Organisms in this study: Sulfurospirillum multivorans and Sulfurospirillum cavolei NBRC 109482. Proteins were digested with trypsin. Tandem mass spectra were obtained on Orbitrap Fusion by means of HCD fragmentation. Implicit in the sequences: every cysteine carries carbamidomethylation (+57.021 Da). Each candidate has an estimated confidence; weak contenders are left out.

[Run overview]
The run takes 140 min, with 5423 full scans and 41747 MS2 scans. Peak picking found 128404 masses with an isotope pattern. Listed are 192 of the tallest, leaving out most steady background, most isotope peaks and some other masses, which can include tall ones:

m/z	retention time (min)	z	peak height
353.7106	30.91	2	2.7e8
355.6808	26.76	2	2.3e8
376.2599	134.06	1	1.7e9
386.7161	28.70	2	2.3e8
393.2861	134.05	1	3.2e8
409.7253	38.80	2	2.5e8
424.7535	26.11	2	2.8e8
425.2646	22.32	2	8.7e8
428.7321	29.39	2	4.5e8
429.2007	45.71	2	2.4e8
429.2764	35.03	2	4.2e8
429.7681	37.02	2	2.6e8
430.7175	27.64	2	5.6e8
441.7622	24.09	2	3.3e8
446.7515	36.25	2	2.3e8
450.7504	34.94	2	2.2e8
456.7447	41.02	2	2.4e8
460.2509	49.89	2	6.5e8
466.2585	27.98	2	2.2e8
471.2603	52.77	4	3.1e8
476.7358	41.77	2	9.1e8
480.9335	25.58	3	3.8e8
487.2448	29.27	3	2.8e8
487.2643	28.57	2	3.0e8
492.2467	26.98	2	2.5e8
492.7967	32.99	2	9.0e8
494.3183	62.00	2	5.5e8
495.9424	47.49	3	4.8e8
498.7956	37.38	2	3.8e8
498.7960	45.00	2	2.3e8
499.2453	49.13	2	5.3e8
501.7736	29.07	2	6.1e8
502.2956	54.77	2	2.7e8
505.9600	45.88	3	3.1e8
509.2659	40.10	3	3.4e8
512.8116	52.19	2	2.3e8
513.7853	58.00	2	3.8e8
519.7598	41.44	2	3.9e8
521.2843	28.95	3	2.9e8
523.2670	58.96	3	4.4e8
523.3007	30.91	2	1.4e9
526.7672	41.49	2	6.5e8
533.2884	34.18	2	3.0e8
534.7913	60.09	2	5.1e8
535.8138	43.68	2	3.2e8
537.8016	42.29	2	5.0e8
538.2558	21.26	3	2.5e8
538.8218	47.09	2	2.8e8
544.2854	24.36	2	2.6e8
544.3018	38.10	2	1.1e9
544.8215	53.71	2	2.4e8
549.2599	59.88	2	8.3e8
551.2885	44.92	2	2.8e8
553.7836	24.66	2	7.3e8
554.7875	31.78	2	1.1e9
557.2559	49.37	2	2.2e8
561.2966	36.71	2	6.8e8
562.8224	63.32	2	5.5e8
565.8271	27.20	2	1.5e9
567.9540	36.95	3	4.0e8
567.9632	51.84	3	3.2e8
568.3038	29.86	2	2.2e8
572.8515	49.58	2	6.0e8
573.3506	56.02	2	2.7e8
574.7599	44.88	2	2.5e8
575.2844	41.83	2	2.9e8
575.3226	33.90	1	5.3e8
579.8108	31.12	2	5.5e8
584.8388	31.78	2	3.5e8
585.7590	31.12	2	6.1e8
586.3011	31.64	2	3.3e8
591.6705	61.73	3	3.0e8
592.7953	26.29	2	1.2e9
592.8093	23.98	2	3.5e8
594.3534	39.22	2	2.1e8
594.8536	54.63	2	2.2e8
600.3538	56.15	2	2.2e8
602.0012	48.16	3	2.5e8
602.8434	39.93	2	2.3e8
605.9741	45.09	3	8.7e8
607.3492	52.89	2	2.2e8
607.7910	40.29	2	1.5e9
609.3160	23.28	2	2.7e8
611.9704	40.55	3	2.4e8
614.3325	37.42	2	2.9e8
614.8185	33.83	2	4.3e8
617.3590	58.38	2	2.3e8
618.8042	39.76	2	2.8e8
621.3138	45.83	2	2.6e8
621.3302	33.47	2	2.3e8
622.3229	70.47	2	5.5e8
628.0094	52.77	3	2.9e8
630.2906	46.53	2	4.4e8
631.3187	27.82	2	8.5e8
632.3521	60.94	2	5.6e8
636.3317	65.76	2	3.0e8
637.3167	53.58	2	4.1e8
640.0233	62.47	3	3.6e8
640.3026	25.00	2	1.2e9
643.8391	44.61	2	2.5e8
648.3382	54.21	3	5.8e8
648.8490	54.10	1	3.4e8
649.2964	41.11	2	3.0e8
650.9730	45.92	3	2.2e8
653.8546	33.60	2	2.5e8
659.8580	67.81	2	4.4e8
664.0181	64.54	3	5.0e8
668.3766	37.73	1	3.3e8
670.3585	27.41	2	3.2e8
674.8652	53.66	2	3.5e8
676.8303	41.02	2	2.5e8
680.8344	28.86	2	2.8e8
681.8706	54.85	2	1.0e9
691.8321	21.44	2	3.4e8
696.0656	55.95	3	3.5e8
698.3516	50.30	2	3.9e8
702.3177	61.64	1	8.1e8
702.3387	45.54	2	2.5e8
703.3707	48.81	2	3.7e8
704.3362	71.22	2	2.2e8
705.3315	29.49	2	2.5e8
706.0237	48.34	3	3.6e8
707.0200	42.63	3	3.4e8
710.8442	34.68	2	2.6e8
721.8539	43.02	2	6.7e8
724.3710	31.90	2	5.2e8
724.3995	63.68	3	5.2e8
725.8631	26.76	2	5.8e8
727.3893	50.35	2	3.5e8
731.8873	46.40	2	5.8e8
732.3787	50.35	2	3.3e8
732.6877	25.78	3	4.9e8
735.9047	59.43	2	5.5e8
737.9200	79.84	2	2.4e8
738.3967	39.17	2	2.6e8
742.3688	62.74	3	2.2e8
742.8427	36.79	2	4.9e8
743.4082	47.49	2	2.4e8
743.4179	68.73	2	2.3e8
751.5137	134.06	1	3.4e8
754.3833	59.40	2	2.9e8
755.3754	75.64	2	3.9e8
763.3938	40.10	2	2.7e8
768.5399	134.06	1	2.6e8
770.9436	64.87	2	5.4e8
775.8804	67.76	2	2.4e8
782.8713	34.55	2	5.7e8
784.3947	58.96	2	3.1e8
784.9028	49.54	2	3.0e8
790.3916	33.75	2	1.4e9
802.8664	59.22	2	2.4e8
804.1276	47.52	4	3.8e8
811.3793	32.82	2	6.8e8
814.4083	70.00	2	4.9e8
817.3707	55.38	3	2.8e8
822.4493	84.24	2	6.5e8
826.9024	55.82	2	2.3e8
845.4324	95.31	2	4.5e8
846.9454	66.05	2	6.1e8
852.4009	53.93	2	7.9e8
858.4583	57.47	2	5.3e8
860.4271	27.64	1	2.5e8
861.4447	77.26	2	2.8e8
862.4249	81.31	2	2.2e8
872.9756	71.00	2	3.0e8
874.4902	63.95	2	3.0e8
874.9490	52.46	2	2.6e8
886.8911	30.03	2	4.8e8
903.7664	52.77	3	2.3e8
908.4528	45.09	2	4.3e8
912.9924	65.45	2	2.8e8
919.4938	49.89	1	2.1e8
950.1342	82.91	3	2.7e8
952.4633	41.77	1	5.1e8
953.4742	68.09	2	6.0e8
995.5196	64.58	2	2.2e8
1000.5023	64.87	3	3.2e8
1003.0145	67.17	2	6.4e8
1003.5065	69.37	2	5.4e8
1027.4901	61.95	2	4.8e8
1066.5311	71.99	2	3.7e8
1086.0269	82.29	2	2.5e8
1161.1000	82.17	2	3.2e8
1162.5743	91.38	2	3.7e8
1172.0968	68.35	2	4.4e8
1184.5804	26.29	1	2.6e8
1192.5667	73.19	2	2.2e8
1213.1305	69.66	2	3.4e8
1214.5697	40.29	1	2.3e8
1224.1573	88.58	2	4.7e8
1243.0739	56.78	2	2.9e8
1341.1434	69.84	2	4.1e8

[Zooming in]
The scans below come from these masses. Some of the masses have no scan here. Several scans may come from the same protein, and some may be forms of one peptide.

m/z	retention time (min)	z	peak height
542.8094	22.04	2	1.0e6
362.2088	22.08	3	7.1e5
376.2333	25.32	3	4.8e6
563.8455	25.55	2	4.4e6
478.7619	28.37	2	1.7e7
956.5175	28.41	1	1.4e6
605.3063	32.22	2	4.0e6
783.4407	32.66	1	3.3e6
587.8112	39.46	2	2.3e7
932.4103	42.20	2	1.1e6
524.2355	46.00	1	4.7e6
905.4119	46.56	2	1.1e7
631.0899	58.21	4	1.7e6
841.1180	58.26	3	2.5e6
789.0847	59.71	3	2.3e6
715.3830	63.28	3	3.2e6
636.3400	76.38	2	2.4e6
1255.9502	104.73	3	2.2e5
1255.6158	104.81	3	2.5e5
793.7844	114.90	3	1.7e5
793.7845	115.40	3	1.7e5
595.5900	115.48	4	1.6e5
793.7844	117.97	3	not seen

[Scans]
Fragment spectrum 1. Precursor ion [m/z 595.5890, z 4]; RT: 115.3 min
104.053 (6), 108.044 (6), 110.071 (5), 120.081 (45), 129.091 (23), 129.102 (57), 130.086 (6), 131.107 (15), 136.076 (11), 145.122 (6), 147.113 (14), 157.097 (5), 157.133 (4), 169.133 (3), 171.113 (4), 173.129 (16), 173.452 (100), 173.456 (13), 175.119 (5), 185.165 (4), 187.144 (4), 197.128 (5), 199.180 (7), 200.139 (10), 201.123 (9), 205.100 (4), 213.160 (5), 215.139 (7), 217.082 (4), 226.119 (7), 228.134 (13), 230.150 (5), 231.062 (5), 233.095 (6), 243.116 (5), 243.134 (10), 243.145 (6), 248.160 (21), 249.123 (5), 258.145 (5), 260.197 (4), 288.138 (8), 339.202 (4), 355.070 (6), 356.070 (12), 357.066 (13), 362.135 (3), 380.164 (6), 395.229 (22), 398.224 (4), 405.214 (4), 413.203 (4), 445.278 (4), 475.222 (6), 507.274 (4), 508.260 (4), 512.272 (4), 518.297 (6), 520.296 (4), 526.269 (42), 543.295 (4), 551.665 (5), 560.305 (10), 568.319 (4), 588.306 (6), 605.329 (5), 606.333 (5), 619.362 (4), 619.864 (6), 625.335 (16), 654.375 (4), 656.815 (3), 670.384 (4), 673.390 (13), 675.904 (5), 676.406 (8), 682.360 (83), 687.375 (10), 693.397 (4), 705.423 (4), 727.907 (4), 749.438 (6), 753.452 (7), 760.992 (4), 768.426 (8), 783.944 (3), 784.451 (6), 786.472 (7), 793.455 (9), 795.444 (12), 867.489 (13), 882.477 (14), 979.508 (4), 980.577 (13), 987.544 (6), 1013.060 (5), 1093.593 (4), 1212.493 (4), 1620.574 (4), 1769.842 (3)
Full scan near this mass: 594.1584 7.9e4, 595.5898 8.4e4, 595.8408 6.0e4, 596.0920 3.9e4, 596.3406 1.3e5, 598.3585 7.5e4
Peaks accounted for: [(147.11, "y1"), (248.16, "y2"), (395.23, "y3"), (526.27, "y4"), (625.34, "y5"), (682.36, "y6"), (795.44, "y7"), (398.22, "y7(2+)"), (882.48, "y8"), (228.13, "b2"), (768.43, "b7"), (867.49, "b8"), (980.58, "b9"), (619.36, "b11(2+)"), (675.90, "b12(2+)"), (749.44, "b13(2+)"), (129.10, "y1-18"), (130.09, "y1-17"), (230.15, "y2-18"), (508.26, "y4-18"), (339.20, "b3-17"), (783.94, "b14-18(2+)"), (200.14, "a2"), (258.15, "int SLG"), (288.14, "int GVM"), (380.16, "int MFT"), (405.21, "int FSLG"), (413.20, "int PVSE"), (512.27, "int PVSEV"), (518.30, "int KELF"), (104.05, "Imm-M"), (120.08, "Imm-F"), (619.86, "b11(2+)+i"), (676.41, "b12(2+)+i"), (784.45, "b14-18(2+)+i")]
Candidates, best first:
1. INKPVSEVIKELFSLGVMFTK | 0.99

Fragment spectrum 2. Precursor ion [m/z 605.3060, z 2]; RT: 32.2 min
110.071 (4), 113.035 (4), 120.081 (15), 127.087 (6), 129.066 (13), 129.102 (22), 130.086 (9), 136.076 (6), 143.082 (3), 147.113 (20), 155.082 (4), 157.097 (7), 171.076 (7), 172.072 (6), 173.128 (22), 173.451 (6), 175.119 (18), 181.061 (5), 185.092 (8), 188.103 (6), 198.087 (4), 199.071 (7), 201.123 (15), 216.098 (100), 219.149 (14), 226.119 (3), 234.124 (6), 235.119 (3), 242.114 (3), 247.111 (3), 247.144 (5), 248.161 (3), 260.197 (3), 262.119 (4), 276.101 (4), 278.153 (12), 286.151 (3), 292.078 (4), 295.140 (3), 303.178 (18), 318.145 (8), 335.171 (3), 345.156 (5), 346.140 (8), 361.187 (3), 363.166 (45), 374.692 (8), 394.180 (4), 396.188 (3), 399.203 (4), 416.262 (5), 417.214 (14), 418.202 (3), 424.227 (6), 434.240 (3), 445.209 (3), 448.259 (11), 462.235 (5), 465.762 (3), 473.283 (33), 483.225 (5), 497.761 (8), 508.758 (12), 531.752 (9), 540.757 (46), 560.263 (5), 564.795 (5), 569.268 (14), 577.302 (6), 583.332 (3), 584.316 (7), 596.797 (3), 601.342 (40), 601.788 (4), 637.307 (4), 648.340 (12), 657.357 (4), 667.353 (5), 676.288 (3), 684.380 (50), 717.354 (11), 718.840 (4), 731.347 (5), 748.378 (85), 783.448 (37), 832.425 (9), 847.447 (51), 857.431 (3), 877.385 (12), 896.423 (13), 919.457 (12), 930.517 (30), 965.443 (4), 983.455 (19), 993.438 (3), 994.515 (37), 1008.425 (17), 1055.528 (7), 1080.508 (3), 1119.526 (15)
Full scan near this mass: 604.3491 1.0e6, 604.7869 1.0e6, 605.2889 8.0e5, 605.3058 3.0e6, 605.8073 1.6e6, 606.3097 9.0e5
Peaks accounted for: [(175.12, "y1"), (303.18, "y2"), (416.26, "y3"), (473.28, "y4"), (601.34, "y5"), (748.38, "y6"), (374.69, "y6(2+)"), (847.45, "y7"), (424.23, "y7(2+)"), (994.52, "y8"), (497.76, "y8(2+)"), (216.10, "b2"), (363.17, "b3"), (462.24, "b4"), (286.15, "y2-17"), (584.32, "y5-17"), (684.38, "y6-64"), (731.35, "y6-17"), (783.45, "y7-64"), (930.52, "y8-64"), (465.76, "y8-64(2+)"), (198.09, "b2-18"), (199.07, "b2-17"), (345.16, "b3-18"), (346.14, "b3-17"), (445.21, "b4-17"), (188.10, "a2"), (335.17, "a3"), (434.24, "a4"), (596.80, "prec-17(2+)"), (219.15, "int FV-28"), (234.12, "int NF-28"), (247.11, "int VM(ox)"), (247.14, "int FV"), (262.12, "int NF"), (276.10, "int M(ox)Q"), (361.19, "int NFV"), (394.18, "int FVM(ox)"), (120.08, "Imm-F")]
Candidates, best first:
1. TNFVM(ox)QGIQR | 0.99

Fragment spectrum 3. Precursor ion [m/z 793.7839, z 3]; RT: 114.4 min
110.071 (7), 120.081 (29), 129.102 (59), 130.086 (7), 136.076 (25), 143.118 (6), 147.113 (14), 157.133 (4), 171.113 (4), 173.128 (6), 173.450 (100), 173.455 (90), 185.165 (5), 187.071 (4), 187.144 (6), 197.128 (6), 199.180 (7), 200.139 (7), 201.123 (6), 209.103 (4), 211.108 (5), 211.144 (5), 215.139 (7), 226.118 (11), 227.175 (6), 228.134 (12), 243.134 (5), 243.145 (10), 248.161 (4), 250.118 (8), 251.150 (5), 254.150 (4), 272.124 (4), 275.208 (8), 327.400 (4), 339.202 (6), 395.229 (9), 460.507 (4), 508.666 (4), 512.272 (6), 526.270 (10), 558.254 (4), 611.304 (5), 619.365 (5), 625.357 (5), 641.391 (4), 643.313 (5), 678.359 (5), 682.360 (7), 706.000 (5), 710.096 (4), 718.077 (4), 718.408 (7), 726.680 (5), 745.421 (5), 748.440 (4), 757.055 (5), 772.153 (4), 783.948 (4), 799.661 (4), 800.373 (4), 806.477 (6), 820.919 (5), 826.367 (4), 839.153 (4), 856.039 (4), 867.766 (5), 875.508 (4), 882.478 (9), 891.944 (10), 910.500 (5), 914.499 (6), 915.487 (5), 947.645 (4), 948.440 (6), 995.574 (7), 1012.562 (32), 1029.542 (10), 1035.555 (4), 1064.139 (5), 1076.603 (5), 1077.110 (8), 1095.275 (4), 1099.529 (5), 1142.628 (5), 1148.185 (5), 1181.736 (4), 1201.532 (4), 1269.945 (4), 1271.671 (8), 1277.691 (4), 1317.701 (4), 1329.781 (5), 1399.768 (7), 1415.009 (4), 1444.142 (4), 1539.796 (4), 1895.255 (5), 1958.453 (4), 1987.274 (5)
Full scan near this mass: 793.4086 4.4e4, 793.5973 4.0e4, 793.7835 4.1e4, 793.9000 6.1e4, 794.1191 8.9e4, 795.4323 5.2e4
Same neutral mass as scan 1, in a different charge state. Recurring here: that scan's b2, b11(2+), y1, y2, y3, y4, y6 and y8.
Peaks accounted for: [(147.11, "y1"), (248.16, "y2"), (395.23, "y3"), (526.27, "y4"), (682.36, "y6"), (882.48, "y8"), (1029.54, "y9"), (1142.63, "y10"), (1271.67, "y11"), (1399.77, "y12"), (914.50, "y16(2+)"), (1012.56, "y18(2+)"), (1076.60, "y19(2+)"), (718.08, "y19(3+)"), (228.13, "b2"), (619.37, "b11(2+)"), (129.10, "y1-18"), (130.09, "y1-17"), (211.11, "b2-17"), (339.20, "b3-17"), (783.95, "b14-18(2+)"), (200.14, "a2"), (512.27, "int PVSEV"), (625.36, "int PVSEVI"), (120.08, "Imm-F"), (718.41, "y19(3+)+i"), (1077.11, "y19(2+)+i")]
Candidates, best first:
1. INKPVSEVIKELFSLGVMFTK | 0.99

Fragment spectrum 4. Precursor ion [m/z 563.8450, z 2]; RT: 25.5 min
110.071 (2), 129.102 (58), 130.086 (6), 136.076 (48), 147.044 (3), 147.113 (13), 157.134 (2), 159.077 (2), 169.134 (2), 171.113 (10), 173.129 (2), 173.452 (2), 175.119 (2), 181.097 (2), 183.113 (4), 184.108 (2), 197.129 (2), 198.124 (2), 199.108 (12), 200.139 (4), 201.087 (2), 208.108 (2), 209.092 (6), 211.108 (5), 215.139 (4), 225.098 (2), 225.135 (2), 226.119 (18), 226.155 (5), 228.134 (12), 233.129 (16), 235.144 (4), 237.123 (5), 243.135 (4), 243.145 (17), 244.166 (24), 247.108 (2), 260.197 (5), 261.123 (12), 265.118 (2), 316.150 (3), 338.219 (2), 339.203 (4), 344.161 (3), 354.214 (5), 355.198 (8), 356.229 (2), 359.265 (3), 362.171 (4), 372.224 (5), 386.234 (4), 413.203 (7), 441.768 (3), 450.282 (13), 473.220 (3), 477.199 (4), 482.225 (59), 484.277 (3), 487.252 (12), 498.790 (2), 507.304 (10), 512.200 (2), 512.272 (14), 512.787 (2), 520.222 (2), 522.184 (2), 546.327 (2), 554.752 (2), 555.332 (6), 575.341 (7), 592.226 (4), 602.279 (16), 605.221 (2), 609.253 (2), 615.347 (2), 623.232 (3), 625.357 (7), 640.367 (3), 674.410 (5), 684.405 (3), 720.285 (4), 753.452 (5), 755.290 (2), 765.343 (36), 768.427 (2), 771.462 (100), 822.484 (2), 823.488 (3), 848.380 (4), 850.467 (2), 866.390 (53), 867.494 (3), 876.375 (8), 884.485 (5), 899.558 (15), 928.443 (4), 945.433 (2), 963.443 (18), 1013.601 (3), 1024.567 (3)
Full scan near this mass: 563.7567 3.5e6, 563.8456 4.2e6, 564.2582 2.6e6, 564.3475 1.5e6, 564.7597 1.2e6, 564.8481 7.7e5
Compared with scan 1, the neutral mass is about 1252.65 Da lighter. Recurring here: scan 1's b2, b7, b8 and y1.
Peaks accounted for: [(147.11, "y1"), (260.20, "y2"), (359.27, "y3"), (575.34, "y5"), (674.41, "y6"), (771.46, "y7"), (386.23, "y7(2+)"), (899.56, "y8"), (450.28, "y8(2+)"), (1013.60, "y9"), (507.30, "y9(2+)"), (228.13, "b2"), (356.23, "b3"), (768.43, "b7"), (867.49, "b8"), (129.10, "y1-18"), (130.09, "y1-17"), (753.45, "y7-18"), (441.77, "y8-17(2+)"), (498.79, "y9-17(2+)"), (211.11, "b2-17"), (338.22, "b3-18"), (339.20, "b3-17"), (850.47, "b8-17"), (200.14, "a2"), (555.33, "prec-17(2+)"), (316.15, "int VSE"), (413.20, "int PVSE"), (512.27, "int PVSEV"), (625.36, "int PVSEVI")]
Candidates, best first:
1. INKPVSEVIK | 0.99
Probable second peptide in the scan: YPTYDDQPK, charge 2, m/z 563.76; its peaks: y2 244.17, b2 261.12, b3 362.17, y3 372.22, y4 487.25, y5 602.28, b6 755.29, y6 765.34, y7 866.39, y8 963.44

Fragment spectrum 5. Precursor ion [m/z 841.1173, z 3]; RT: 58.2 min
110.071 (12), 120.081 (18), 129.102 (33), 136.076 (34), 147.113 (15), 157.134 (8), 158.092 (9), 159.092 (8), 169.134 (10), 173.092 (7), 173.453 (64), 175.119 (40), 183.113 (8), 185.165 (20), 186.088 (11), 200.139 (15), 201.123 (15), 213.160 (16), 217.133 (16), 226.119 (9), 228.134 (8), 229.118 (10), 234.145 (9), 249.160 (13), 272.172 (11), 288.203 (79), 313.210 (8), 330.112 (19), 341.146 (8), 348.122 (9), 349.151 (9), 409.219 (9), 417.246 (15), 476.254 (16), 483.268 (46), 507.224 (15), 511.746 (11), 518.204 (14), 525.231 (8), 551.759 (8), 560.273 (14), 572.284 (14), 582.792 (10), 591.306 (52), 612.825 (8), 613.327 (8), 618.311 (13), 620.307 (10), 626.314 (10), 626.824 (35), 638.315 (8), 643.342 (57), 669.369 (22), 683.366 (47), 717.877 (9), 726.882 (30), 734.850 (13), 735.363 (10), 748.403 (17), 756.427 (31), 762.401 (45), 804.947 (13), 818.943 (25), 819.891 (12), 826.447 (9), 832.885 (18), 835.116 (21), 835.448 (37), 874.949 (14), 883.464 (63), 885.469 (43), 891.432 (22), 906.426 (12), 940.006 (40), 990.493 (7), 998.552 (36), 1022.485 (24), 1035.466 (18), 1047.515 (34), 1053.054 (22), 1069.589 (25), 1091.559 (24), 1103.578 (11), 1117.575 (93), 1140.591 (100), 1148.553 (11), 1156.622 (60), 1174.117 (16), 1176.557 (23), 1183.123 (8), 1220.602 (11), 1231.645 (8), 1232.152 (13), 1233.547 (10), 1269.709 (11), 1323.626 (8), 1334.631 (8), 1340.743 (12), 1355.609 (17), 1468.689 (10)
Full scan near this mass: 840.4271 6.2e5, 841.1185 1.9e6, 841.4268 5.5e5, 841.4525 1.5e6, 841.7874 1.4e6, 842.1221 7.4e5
Peaks accounted for: [(175.12, "y1"), (288.20, "y2"), (417.25, "y3"), (643.34, "y5"), (756.43, "y6"), (885.47, "y7"), (998.55, "y8"), (1069.59, "y9"), (1156.62, "y10"), (1269.71, "y11"), (1340.74, "y12"), (1183.12, "y21(2+)"), (313.21, "b2"), (483.27, "b8(2+)"), (591.31, "b10(2+)"), (626.82, "b11(2+)"), (683.37, "b12(2+)"), (726.88, "b13(2+)"), (762.40, "b14(2+)"), (818.94, "b15(2+)"), (883.46, "b16(2+)"), (940.01, "b17(2+)"), (1053.05, "b19(2+)"), (1117.58, "b20(2+)"), (1174.12, "b21(2+)"), (158.09, "y1-17"), (626.31, "y5-17"), (582.79, "b10-17(2+)"), (618.31, "b11-17(2+)"), (717.88, "b13-18(2+)"), (874.95, "b16-17(2+)"), (835.12, "prec-18(3+)"), (835.45, "prec-17(3+)"), (183.11, "int IS-18"), (200.14, "int QV-28"), (201.12, "int IS"), (228.13, "int QV")]
Candidates, best first:
1. RRPAQVQESEAISAIEIPEEIR | 0.99

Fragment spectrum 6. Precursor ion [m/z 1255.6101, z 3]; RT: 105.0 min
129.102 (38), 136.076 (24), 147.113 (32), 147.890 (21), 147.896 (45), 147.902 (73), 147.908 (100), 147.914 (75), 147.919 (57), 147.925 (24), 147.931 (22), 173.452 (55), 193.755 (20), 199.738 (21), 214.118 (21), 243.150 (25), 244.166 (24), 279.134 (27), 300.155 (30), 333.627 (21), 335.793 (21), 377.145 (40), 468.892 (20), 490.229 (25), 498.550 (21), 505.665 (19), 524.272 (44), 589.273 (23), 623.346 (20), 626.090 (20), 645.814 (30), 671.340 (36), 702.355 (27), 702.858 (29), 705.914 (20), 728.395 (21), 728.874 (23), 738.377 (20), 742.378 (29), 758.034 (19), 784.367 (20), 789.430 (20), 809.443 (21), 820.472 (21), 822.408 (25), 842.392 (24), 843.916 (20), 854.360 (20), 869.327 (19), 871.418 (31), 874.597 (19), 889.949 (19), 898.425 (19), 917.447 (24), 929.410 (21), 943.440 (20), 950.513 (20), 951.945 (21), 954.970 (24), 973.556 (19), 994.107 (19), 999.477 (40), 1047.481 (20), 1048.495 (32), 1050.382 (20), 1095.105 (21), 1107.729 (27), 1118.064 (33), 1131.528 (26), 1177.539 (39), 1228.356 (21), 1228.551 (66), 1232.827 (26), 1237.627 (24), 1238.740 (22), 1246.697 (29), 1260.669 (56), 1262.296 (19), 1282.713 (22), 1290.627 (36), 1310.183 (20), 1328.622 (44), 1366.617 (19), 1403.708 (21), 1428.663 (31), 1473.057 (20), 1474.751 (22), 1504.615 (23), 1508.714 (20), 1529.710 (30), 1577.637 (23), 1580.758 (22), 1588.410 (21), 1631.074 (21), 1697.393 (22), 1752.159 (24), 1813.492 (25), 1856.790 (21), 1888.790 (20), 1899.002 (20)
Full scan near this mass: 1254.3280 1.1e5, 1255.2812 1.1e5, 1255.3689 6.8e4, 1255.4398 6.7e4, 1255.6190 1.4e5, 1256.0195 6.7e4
Peaks accounted for: [(147.11, "y1"), (524.27, "y4"), (671.34, "y5"), (742.38, "y6"), (871.42, "y7"), (999.48, "y8"), (1228.55, "y10"), (1428.66, "y12"), (1529.71, "y13"), (377.15, "b3"), (490.23, "b4"), (1048.50, "b9"), (1177.54, "b10"), (589.27, "b10(2+)"), (1290.63, "b11"), (645.81, "b11(2+)"), (1403.71, "b12"), (702.36, "b12(2+)"), (1474.75, "b13"), (954.97, "b17(2+)"), (1118.06, "b20(2+)"), (129.10, "y1-18"), (728.87, "b13-18(2+)"), (843.92, "b15-18(2+)"), (917.45, "b16-18(2+)"), (136.08, "Imm-Y"), (702.86, "b12(2+)+i")]
Candidates, best first:
1. NDFLDKDSIEILAETFGINVTTVNDQEAFDYVK with an M+1 precursor | 0.70
2. NDFLDKDSIEILAETFGIN(deam)VTTVNDQEAFDYVK | 0.30
A deamidated peptide is hard to tell from a heavier isotope of the unmodified one.

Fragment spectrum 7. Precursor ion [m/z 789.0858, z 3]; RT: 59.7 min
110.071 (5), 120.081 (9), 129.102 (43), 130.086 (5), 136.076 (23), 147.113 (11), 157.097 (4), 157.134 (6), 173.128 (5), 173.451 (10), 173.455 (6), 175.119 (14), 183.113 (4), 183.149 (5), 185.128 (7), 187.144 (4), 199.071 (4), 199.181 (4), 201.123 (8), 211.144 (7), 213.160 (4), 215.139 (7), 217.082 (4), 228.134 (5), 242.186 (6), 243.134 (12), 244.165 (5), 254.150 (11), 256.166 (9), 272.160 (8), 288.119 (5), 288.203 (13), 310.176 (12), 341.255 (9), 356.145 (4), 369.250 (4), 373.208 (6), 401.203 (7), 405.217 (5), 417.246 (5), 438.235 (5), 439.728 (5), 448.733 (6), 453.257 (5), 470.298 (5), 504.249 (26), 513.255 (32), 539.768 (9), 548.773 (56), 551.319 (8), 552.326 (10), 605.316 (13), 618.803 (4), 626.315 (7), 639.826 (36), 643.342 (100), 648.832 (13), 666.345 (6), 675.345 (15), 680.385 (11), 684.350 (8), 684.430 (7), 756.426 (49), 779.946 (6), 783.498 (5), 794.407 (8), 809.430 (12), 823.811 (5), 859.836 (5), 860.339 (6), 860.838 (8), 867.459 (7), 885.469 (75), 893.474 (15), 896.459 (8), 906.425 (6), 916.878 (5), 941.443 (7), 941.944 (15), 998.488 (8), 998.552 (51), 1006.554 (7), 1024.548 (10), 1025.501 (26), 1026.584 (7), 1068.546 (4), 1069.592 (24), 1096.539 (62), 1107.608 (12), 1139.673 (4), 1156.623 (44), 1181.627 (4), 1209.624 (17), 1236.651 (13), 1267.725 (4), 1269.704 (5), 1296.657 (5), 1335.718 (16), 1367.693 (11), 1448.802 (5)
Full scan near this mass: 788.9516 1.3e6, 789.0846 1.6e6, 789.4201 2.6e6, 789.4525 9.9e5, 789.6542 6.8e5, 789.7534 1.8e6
Compared with scan 5, the neutral mass is about 156.09 Da lighter. Recurring here: scan 5's y3, y5, y6, y7, y8, y9, y10 and y11. Shifted by that mass, divided by the ion's charge: scan 5's b8(2+) to 405.22 (b7(2+) here), b10(2+) to 513.26 (b9(2+) here), b11(2+) to 548.77 (b10(2+) here), b12(2+) to 605.32 (b11(2+) here), b13(2+) to 648.83 (b12(2+) here).
Peaks accounted for: [(175.12, "y1"), (288.20, "y2"), (417.25, "y3"), (643.34, "y5"), (756.43, "y6"), (885.47, "y7"), (998.55, "y8"), (1069.59, "y9"), (1156.62, "y10"), (1269.70, "y11"), (453.26, "b4"), (552.33, "b5"), (680.39, "b6"), (809.43, "b7"), (405.22, "b7(2+)"), (896.46, "b8"), (448.73, "b8(2+)"), (1025.50, "b9"), (513.26, "b9(2+)"), (1096.54, "b10"), (548.77, "b10(2+)"), (1209.62, "b11"), (605.32, "b11(2+)"), (1296.66, "b12"), (648.83, "b12(2+)"), (1367.69, "b13"), (684.35, "b13(2+)"), (626.32, "y5-17"), (867.46, "y7-18"), (439.73, "b8-18(2+)"), (504.25, "b9-18(2+)"), (539.77, "b10-18(2+)"), (639.83, "b12-18(2+)"), (675.35, "b13-18(2+)"), (1068.55, "a10"), (1181.63, "a11"), (157.13, "int AI-28"), (173.13, "int IS-28"), (183.11, "int IS-18"), (183.15, "int IP-28"), (185.13, "int AI"), (199.07, "int ES-18"), (201.12, "int IS"), (211.14, "int IP"), (215.14, "int IE-28"), (217.08, "int ES"), (228.13, "int QV"), (243.13, "int IE"), (254.15, "int AIS-18"), (272.16, "int AIS"), (288.12, "int SEA"), (356.15, "int PEE"), (401.20, "int SEAI")]
Candidates, best first:
1. RPAQVQESEAISAIEIPEEIR | 0.99

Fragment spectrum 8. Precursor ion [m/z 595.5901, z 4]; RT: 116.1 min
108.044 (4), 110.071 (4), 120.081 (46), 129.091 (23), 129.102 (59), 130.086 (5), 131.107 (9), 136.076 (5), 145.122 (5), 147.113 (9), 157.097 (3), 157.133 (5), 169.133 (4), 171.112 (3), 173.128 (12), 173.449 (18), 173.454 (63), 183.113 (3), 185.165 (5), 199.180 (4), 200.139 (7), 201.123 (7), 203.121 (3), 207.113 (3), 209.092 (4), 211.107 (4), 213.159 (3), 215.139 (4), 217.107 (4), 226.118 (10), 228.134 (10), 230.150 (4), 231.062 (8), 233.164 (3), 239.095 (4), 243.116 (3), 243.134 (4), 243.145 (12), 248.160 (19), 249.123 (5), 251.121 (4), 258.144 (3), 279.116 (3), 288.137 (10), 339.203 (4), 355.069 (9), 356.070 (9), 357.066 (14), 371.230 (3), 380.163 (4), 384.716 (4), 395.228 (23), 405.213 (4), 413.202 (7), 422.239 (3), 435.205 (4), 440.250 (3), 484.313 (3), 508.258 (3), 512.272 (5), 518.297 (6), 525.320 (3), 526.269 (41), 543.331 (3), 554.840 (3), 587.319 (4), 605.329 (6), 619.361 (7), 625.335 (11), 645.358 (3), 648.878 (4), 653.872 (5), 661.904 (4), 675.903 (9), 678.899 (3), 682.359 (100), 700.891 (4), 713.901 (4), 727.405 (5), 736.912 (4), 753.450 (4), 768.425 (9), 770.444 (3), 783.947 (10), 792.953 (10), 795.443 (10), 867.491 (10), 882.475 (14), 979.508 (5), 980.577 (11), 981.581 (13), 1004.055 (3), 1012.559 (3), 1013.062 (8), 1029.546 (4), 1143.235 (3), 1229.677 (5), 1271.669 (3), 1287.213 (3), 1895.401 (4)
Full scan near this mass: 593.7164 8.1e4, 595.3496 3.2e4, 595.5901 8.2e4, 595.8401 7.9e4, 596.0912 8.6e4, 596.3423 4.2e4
The same neutral mass as scan 3, in a different charge state, but 2 min later. Recurring here: scan 3's y2, y3, y4, y6, y8, y9, y11 and y18(2+).
Peaks accounted for: [(147.11, "y1"), (248.16, "y2"), (395.23, "y3"), (526.27, "y4"), (625.34, "y5"), (682.36, "y6"), (795.44, "y7"), (882.48, "y8"), (1029.55, "y9"), (1271.67, "y11"), (1012.56, "y18(2+)"), (228.13, "b2"), (768.43, "b7"), (384.72, "b7(2+)"), (867.49, "b8"), (980.58, "b9"), (554.84, "b10(2+)"), (619.36, "b11(2+)"), (675.90, "b12(2+)"), (792.95, "b14(2+)"), (129.10, "y1-18"), (130.09, "y1-17"), (230.15, "y2-18"), (508.26, "y4-18"), (1004.06, "y18-17(2+)"), (211.11, "b2-17"), (339.20, "b3-17"), (783.95, "b14-18(2+)"), (200.14, "a2"), (157.10, "int GV"), (171.11, "int LG"), (173.13, "int SL-28"), (183.11, "int SL-18"), (185.17, "int VI-28"), (201.12, "int SL"), (213.16, "int VI"), (215.14, "int EL-28"), (243.13, "int EL"), (243.15, "int NK"), (249.12, "int FT"), (251.12, "int MF-28"), (258.14, "int KE"), (279.12, "int MF"), (288.14, "int GVM"), (371.23, "int IKE"), (380.16, "int MFT"), (405.21, "int FSLG"), (413.20, "int PVSE"), (435.21, "int GVMF"), (484.31, "int IKEL"), (512.27, "int PVSEV"), (518.30, "int KELF"), (120.08, "Imm-F"), (981.58, "b9+i"), (1013.06, "y18(2+)+i")]
Candidates, best first:
1. INKPVSEVIKELFSLGVMFTK | 0.99

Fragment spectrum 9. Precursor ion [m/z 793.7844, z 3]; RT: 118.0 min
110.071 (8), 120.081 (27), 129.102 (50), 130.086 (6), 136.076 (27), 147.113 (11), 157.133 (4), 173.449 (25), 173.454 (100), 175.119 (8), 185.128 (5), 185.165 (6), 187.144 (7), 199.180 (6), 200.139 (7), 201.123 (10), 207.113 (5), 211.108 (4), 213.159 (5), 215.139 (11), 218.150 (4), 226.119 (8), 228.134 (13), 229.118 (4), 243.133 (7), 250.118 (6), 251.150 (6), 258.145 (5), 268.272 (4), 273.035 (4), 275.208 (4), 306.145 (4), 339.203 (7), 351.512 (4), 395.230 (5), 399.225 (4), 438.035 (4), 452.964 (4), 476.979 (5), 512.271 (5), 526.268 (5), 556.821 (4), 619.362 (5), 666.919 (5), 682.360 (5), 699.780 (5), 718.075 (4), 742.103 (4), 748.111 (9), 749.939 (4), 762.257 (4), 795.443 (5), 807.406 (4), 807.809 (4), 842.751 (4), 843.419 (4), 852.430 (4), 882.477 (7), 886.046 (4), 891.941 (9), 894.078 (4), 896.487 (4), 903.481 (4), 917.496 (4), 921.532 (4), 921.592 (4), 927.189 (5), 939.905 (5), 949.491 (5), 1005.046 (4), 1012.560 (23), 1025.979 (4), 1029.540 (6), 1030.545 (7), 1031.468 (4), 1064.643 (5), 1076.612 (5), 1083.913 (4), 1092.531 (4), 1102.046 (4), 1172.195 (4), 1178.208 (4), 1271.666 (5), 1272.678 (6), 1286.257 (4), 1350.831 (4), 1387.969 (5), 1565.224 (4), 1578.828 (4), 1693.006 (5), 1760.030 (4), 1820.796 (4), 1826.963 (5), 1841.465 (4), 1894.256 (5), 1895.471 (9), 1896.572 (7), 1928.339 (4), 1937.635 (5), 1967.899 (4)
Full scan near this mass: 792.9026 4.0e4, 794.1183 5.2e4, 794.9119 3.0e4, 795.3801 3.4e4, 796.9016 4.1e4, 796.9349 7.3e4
The same neutral mass as scan 8, at another charge, but 2 min later. Recurring here: scan 8's y3, y4, y6, y7, y8, y9, y11 and y18(2+).
Peaks accounted for: [(147.11, "y1"), (395.23, "y3"), (526.27, "y4"), (682.36, "y6"), (795.44, "y7"), (882.48, "y8"), (1029.54, "y9"), (1271.67, "y11"), (1012.56, "y18(2+)"), (1076.61, "y19(2+)"), (718.08, "y19(3+)"), (228.13, "b2"), (619.36, "b11(2+)"), (129.10, "y1-18"), (130.09, "y1-17"), (211.11, "b2-17"), (339.20, "b3-17"), (200.14, "a2"), (120.08, "Imm-F"), (1030.55, "y9+i"), (1272.68, "y11+i")]
Candidates, best first:
1. INKPVSEVIKELFSLGVMFTK | 0.99

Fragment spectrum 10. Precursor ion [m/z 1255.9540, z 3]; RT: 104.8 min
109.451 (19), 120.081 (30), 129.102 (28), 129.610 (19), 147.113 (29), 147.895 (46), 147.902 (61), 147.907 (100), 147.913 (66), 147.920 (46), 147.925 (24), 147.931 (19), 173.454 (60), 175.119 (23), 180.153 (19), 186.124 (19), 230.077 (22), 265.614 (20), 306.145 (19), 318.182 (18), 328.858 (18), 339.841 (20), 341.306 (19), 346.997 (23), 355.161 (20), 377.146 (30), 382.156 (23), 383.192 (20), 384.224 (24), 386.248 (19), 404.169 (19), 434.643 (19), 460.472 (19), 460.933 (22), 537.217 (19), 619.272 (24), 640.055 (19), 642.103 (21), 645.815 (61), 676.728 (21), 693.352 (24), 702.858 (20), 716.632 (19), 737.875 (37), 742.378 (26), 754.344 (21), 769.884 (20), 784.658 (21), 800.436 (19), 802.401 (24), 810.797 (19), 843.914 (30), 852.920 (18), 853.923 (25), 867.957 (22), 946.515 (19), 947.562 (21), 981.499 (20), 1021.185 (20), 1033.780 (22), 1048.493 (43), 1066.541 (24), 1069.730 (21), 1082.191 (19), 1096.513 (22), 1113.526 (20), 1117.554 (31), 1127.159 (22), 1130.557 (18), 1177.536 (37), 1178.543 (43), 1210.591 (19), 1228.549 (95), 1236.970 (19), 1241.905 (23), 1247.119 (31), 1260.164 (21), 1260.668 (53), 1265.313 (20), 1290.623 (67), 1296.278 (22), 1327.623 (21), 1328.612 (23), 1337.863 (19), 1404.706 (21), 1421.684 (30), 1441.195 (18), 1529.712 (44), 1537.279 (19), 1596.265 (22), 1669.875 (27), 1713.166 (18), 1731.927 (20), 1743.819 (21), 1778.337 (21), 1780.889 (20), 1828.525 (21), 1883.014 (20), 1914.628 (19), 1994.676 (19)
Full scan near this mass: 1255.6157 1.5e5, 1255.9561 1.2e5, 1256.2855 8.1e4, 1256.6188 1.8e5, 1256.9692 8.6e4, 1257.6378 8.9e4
Peaks accounted for: [(147.11, "y1"), (742.38, "y6"), (1228.55, "y10"), (1327.62, "y11"), (1529.71, "y13"), (230.08, "b2"), (377.15, "b3"), (1048.49, "b9"), (1177.54, "b10"), (1290.62, "b11"), (645.82, "b11(2+)"), (737.88, "b13(2+)"), (802.40, "b14(2+)"), (852.92, "b15(2+)"), (129.10, "y1-18"), (693.35, "b12-18(2+)"), (843.91, "b15-18(2+)"), (1210.59, "b22-17(2+)"), (306.15, "int TFG"), (318.18, "int FGI"), (384.22, "int GINV"), (120.08, "Imm-F"), (1178.54, "b10+i")]
Candidates, best first:
1. NDFLDKDSIEILAETFGINVTTVNDQEAFDYVK with an M+2 precursor | 0.80
2. NDFLDKDSIEILAETFGIN(deam)VTTVNDQEAFDYVK with an M+1 precursor | 0.10
A deamidated peptide is hard to tell from a heavier isotope of the unmodified one.

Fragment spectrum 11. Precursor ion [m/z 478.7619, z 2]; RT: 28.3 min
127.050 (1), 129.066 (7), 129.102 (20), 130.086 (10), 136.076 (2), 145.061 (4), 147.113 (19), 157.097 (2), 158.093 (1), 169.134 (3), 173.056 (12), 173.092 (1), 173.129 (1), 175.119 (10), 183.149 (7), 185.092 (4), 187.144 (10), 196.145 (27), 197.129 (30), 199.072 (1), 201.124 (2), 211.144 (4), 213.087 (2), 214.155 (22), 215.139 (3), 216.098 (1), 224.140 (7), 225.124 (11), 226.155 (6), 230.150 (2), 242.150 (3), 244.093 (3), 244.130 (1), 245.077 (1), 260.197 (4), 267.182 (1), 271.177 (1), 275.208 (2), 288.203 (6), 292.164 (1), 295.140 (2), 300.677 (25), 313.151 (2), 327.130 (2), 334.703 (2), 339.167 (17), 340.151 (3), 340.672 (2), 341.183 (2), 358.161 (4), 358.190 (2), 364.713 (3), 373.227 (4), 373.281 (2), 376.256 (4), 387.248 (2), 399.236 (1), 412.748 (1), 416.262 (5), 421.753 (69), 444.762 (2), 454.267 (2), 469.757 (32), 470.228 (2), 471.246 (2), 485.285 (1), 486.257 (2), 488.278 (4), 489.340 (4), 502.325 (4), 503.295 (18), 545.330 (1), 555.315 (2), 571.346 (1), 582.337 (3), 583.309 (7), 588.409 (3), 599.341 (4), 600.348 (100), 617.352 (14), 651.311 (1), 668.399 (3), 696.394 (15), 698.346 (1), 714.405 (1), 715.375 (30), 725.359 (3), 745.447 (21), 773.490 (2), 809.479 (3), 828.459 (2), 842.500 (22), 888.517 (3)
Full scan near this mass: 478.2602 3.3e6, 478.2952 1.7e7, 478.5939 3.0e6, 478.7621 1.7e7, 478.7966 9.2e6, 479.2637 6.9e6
Peaks accounted for: [(175.12, "y1"), (288.20, "y2"), (416.26, "y3"), (503.30, "y4"), (600.35, "y5"), (300.68, "y5(2+)"), (715.38, "y6"), (358.19, "y6(2+)"), (828.46, "y7"), (242.15, "b2"), (158.09, "y1-17"), (271.18, "y2-17"), (399.24, "y3-17"), (485.29, "y4-18"), (582.34, "y5-18"), (292.16, "y5-17(2+)"), (698.35, "y6-17"), (224.14, "b2-18"), (225.12, "b2-17"), (339.17, "b3-18"), (340.15, "b3-17"), (651.31, "b6-18"), (214.16, "a2"), (469.76, "prec-18(2+)"), (157.10, "int PS-28"), (185.09, "int PS"), (213.09, "int DP"), (216.10, "int SQ")]
Candidates, best first:
1. QIDPSQIR | 0.99
Probable second peptide in the scan: NPTVIGEVK, charge 2, m/z 478.77; its peaks: y1 147.11, b3 313.15, y5 545.33, y7 745.45, y8 842.50

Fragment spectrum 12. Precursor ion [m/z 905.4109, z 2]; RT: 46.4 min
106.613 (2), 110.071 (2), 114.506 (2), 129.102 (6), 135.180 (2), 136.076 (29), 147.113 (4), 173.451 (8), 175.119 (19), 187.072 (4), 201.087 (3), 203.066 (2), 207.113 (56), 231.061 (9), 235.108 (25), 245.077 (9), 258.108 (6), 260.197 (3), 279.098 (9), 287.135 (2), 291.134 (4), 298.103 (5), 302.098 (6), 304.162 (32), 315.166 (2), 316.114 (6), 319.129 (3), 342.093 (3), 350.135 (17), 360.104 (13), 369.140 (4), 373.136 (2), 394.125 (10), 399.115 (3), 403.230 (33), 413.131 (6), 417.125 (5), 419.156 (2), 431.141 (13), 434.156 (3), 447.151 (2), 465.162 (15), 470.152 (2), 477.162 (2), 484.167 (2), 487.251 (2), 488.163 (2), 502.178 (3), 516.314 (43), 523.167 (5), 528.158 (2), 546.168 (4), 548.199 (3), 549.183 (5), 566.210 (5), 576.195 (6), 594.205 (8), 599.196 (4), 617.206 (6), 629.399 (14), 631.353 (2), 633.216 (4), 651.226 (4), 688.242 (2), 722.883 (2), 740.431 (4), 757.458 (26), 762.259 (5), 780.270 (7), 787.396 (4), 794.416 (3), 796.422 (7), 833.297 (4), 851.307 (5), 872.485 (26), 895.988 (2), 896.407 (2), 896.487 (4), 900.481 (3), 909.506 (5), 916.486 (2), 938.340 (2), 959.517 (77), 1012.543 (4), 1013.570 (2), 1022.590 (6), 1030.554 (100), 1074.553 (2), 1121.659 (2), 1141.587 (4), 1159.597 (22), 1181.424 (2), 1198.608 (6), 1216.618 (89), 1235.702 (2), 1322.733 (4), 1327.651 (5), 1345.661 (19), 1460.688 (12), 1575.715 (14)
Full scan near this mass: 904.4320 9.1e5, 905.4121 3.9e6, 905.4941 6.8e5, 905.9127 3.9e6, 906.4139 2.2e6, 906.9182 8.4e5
Peaks accounted for: [(175.12, "y1"), (304.16, "y2"), (403.23, "y3"), (516.31, "y4"), (629.40, "y5"), (757.46, "y6"), (872.49, "y7"), (959.52, "y8"), (1030.55, "y9"), (1159.60, "y10"), (1216.62, "y11"), (1345.66, "y12"), (1460.69, "y13"), (1575.72, "y14"), (235.11, "b2"), (350.14, "b3"), (465.16, "b4"), (594.21, "b5"), (651.23, "b6"), (780.27, "b7"), (851.31, "b8"), (938.34, "b9"), (1181.42, "b11"), (287.14, "y2-17"), (740.43, "y6-17"), (1012.54, "y9-18"), (1141.59, "y10-18"), (1198.61, "y11-18"), (1327.65, "y12-18"), (447.15, "b4-18"), (576.20, "b5-18"), (633.22, "b6-18"), (762.26, "b7-18"), (833.30, "b8-18"), (207.11, "a2"), (566.21, "a5"), (896.41, "prec-18(2+)"), (187.07, "int EG"), (201.09, "int EA"), (203.07, "int SD"), (231.06, "int DD"), (245.08, "int DE"), (258.11, "int GEA"), (279.10, "int YD"), (298.10, "int EGE-18"), (302.10, "int DEG"), (316.11, "int EGE"), (342.09, "int DDE-18"), (360.10, "int DDE"), (394.13, "int YDD"), (417.13, "int DDEG"), (431.14, "int DEGE"), (523.17, "int YDDE"), (136.08, "Imm-Y")]
Candidates, best first:
1. AYDDEGEASDQILVER | 0.99

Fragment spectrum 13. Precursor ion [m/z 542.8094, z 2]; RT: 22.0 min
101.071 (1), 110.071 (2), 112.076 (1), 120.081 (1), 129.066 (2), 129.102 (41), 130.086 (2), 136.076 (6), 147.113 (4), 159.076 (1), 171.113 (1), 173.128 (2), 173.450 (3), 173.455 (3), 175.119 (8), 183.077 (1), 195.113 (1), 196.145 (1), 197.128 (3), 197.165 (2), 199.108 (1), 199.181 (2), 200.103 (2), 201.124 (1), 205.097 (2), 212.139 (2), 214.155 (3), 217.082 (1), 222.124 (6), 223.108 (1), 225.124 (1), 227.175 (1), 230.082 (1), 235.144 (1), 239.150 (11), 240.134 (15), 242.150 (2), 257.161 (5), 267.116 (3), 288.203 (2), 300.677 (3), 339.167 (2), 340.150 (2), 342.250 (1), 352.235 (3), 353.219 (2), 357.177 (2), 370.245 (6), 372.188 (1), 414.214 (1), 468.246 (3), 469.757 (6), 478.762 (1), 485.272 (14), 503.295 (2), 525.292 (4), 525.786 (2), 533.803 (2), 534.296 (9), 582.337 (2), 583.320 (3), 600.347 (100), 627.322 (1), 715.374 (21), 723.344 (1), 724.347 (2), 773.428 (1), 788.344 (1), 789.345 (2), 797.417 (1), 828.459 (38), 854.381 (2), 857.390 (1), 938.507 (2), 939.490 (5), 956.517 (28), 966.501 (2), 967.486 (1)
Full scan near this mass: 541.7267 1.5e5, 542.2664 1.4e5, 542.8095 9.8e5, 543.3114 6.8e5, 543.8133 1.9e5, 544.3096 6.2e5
Compared with scan 11, this peptide measures about 128.09 Da heavier. The peaks in common include scan 11's y1, y2, y4, y5, y5(2+), y6 and y7. Moved by the same mass: scan 11's b2 to 370.25 (b3 here).
Peaks accounted for: [(175.12, "y1"), (288.20, "y2"), (503.30, "y4"), (600.35, "y5"), (300.68, "y5(2+)"), (715.37, "y6"), (828.46, "y7"), (956.52, "y8"), (478.76, "y8(2+)"), (257.16, "b2"), (370.25, "b3"), (485.27, "b4"), (797.42, "b7"), (582.34, "y5-18"), (583.32, "y5-17"), (938.51, "y8-18"), (939.49, "y8-17"), (469.76, "y8-18(2+)"), (239.15, "b2-18"), (240.13, "b2-17"), (352.24, "b3-18"), (353.22, "b3-17"), (468.25, "b4-17"), (342.25, "a3"), (533.80, "prec-18(2+)"), (534.30, "prec-17(2+)"), (214.16, "int QI-28"), (242.15, "int QI"), (357.18, "int QID"), (101.07, "Imm-Q")]
Candidates, best first:
1. KQIDPSQIR | 0.99

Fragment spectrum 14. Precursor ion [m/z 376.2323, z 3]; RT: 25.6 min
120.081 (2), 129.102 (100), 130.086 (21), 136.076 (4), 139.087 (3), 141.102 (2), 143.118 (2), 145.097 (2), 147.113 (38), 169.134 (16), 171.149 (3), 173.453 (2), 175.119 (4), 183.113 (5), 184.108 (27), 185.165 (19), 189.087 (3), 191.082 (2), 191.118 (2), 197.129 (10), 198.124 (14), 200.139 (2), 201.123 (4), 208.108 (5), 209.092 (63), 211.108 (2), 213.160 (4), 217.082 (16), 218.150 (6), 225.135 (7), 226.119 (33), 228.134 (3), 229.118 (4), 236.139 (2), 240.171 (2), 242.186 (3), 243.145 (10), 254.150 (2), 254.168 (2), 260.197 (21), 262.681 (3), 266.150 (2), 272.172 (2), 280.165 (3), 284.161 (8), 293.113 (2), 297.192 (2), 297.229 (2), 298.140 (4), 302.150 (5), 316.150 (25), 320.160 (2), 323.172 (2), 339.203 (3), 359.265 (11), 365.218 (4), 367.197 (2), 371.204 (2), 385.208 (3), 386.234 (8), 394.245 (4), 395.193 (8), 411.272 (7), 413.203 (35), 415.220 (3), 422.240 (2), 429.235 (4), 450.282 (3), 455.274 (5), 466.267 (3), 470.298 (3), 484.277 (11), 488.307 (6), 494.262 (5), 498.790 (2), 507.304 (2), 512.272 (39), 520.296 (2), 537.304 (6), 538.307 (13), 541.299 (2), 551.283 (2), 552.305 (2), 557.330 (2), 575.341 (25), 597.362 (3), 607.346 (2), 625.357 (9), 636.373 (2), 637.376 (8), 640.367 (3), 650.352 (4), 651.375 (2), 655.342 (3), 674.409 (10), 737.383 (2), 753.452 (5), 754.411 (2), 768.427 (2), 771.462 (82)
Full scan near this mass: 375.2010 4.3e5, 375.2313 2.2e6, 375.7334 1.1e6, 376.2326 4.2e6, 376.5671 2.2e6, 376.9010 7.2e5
Same neutral mass as scan 4, in a different charge state and at about the same time. The peaks in common include scan 4's y2, y3, y5, y6, y7, y7(2+), y8(2+) and y9(2+).
Peaks accounted for: [(147.11, "y1"), (260.20, "y2"), (359.27, "y3"), (488.31, "y4"), (575.34, "y5"), (674.41, "y6"), (771.46, "y7"), (386.23, "y7(2+)"), (450.28, "y8(2+)"), (507.30, "y9(2+)"), (228.13, "b2"), (768.43, "b7"), (129.10, "y1-18"), (130.09, "y1-17"), (242.19, "y2-18"), (470.30, "y4-18"), (557.33, "y5-18"), (753.45, "y7-18"), (498.79, "y9-17(2+)"), (211.11, "b2-17"), (339.20, "b3-17"), (200.14, "a2"), (266.15, "int PVS-18"), (284.16, "int PVS"), (298.14, "int VSE-18"), (316.15, "int VSE"), (413.20, "int PVSE"), (415.22, "int VSEV"), (429.24, "int SEVI"), (512.27, "int PVSEV"), (625.36, "int PVSEVI")]
Candidates, best first:
1. INKPVSEVIK | 0.99
Probable second peptide in the scan: IVATFAK, charge 2, m/z 375.23; its peaks: b2 213.16, y2 218.15, y3 365.22, y4 466.27, y5 537.30, y6 636.37

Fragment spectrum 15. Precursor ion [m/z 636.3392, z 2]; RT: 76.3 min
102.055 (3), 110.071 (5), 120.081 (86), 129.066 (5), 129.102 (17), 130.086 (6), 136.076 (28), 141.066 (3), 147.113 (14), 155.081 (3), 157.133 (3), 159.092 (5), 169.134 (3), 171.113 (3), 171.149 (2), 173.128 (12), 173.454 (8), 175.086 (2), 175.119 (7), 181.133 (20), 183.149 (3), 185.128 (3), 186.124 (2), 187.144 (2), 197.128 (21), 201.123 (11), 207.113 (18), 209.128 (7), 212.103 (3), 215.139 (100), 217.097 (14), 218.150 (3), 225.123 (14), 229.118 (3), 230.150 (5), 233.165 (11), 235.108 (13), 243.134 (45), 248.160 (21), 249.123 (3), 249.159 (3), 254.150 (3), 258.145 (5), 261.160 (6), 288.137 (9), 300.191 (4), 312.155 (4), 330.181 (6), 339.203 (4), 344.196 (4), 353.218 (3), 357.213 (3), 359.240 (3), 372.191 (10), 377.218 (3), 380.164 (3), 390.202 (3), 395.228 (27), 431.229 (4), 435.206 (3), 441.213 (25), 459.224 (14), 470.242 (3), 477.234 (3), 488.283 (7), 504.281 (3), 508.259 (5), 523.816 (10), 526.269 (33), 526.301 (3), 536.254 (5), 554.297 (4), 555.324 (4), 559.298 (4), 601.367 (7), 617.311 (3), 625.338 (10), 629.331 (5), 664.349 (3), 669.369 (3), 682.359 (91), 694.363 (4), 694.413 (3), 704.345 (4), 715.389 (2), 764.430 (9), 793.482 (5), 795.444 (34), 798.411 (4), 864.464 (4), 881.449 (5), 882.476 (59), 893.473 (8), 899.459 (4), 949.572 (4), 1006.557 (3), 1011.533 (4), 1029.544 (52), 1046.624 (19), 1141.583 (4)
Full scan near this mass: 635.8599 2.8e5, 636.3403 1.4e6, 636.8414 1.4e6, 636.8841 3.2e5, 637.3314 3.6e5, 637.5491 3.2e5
Against scan 1, this peptide measures about 1107.66 Da lighter. The peaks in common include that scan's y1, y2, y3, y4, y5, y6, y7 and y8.
Peaks accounted for: [(147.11, "y1"), (248.16, "y2"), (395.23, "y3"), (526.27, "y4"), (625.34, "y5"), (682.36, "y6"), (795.44, "y7"), (882.48, "y8"), (1029.54, "y9"), (243.13, "b2"), (390.20, "b3"), (477.23, "b4"), (129.10, "y1-18"), (130.09, "y1-17"), (230.15, "y2-18"), (377.22, "y3-18"), (508.26, "y4-18"), (664.35, "y6-18"), (864.46, "y8-18"), (1011.53, "y9-18"), (225.12, "b2-18"), (372.19, "b3-18"), (459.22, "b4-18"), (629.33, "b6-18"), (102.06, "a1"), (215.14, "a2"), (171.11, "int LG"), (173.13, "int SL-28"), (201.12, "int SL"), (207.11, "int FS-28"), (217.10, "int FS-18"), (233.17, "int LF-28"), (235.11, "int FS"), (249.12, "int FT"), (258.15, "int SLG"), (261.16, "int LF"), (288.14, "int GVM"), (357.21, "int SLGV"), (380.16, "int MFT"), (435.21, "int GVMF"), (120.08, "Imm-F")]
Candidates, best first:
1. ELFSLGVMFTK | 0.99

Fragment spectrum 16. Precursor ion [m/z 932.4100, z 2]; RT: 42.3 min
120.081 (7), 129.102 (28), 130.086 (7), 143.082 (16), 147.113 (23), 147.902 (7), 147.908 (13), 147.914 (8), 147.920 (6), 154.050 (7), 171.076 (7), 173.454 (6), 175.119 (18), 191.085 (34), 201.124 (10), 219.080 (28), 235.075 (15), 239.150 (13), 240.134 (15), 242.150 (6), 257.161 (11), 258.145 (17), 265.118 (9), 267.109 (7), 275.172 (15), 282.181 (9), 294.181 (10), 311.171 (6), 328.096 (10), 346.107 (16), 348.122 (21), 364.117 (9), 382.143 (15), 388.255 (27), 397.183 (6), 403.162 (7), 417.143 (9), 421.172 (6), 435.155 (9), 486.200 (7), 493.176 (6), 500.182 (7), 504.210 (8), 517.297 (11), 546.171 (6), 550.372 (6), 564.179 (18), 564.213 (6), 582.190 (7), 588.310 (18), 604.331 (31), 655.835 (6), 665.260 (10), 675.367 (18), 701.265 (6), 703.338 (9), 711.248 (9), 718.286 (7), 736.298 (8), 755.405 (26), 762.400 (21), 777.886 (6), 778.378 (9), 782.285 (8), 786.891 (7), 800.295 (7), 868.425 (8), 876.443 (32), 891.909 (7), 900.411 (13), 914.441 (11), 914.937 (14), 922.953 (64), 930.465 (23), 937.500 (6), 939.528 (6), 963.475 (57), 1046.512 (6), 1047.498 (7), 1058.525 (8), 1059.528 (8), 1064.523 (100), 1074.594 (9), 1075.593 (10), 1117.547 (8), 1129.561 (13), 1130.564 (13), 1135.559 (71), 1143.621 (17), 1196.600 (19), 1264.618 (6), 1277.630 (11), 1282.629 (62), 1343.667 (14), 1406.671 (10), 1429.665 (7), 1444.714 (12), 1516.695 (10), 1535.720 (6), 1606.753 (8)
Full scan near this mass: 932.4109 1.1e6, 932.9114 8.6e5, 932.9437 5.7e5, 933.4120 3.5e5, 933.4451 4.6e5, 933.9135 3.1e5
Peaks accounted for: [(147.11, "y1"), (275.17, "y2"), (388.26, "y3"), (517.30, "y4"), (604.33, "y5"), (675.37, "y6"), (762.40, "y7"), (876.44, "y8"), (963.48, "y9"), (1064.52, "y10"), (1135.56, "y11"), (1282.63, "y12"), (1429.67, "y13"), (1516.70, "y14"), (219.08, "b2"), (348.12, "b3"), (435.16, "b4"), (582.19, "b5"), (800.30, "b7"), (129.10, "y1-18"), (130.09, "y1-17"), (257.16, "y2-18"), (258.15, "y2-17"), (1046.51, "y10-18"), (1047.50, "y10-17"), (1117.55, "y11-18"), (1264.62, "y12-18"), (417.14, "b4-18"), (564.18, "b5-18"), (665.26, "b6-64"), (711.25, "b6-18"), (736.30, "b7-64"), (782.29, "b7-18"), (191.09, "a2"), (900.41, "prec-64(2+)"), (235.08, "int SM(ox)"), (242.15, "int LQ"), (346.11, "int ESM(ox)-18"), (364.12, "int ESM(ox)"), (382.14, "int SM(ox)F"), (120.08, "Imm-F")]
Candidates, best first:
1. SMESM(ox)FATSNSASELQK | 0.99

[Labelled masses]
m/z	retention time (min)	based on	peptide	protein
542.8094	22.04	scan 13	KQIDPSQIR	infB
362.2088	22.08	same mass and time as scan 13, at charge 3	KQIDPSQIR	infB
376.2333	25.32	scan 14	INKPVSEVIK	infB
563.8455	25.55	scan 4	INKPVSEVIK	infB
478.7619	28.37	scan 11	QIDPSQIR	infB
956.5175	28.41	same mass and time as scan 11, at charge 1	QIDPSQIR	infB
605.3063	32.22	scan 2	TNFVM(ox)QGIQR	infB
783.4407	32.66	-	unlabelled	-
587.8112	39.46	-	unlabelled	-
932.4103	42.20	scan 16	SMESM(ox)FATSNSASELQK	infB
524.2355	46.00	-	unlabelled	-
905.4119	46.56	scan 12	AYDDEGEASDQILVER	infB
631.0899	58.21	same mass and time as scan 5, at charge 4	RRPAQVQESEAISAIEIPEEIR	infB
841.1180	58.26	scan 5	RRPAQVQESEAISAIEIPEEIR	infB
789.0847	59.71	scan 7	RPAQVQESEAISAIEIPEEIR	infB
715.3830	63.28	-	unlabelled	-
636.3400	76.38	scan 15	ELFSLGVMFTK	infB
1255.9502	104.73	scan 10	NDFLDKDSIEILAETFGINVTTVNDQEAFDYVK with an M+2 precursor (uncertain)	infB
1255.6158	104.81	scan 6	NDFLDKDSIEILAETFGINVTTVNDQEAFDYVK with an M+1 precursor (uncertain)	infB
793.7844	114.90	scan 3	INKPVSEVIKELFSLGVMFTK	infB
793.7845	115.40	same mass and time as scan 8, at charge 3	INKPVSEVIKELFSLGVMFTK	infB
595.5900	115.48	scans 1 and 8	INKPVSEVIKELFSLGVMFTK	infB
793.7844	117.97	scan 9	INKPVSEVIKELFSLGVMFTK	infB

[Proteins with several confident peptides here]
- Scans 1, 2, 3, 4, 5, 6, 7, 8, 9, 10, 11, 12, 13, 14, 15 and 16: 11 peptides of Translation initiation factor IF-2 (infB, A0AA86AJJ8). These scans cover residues 183-199, 258-266, 271-280, 287-308 and 316-385 of its 885 residues.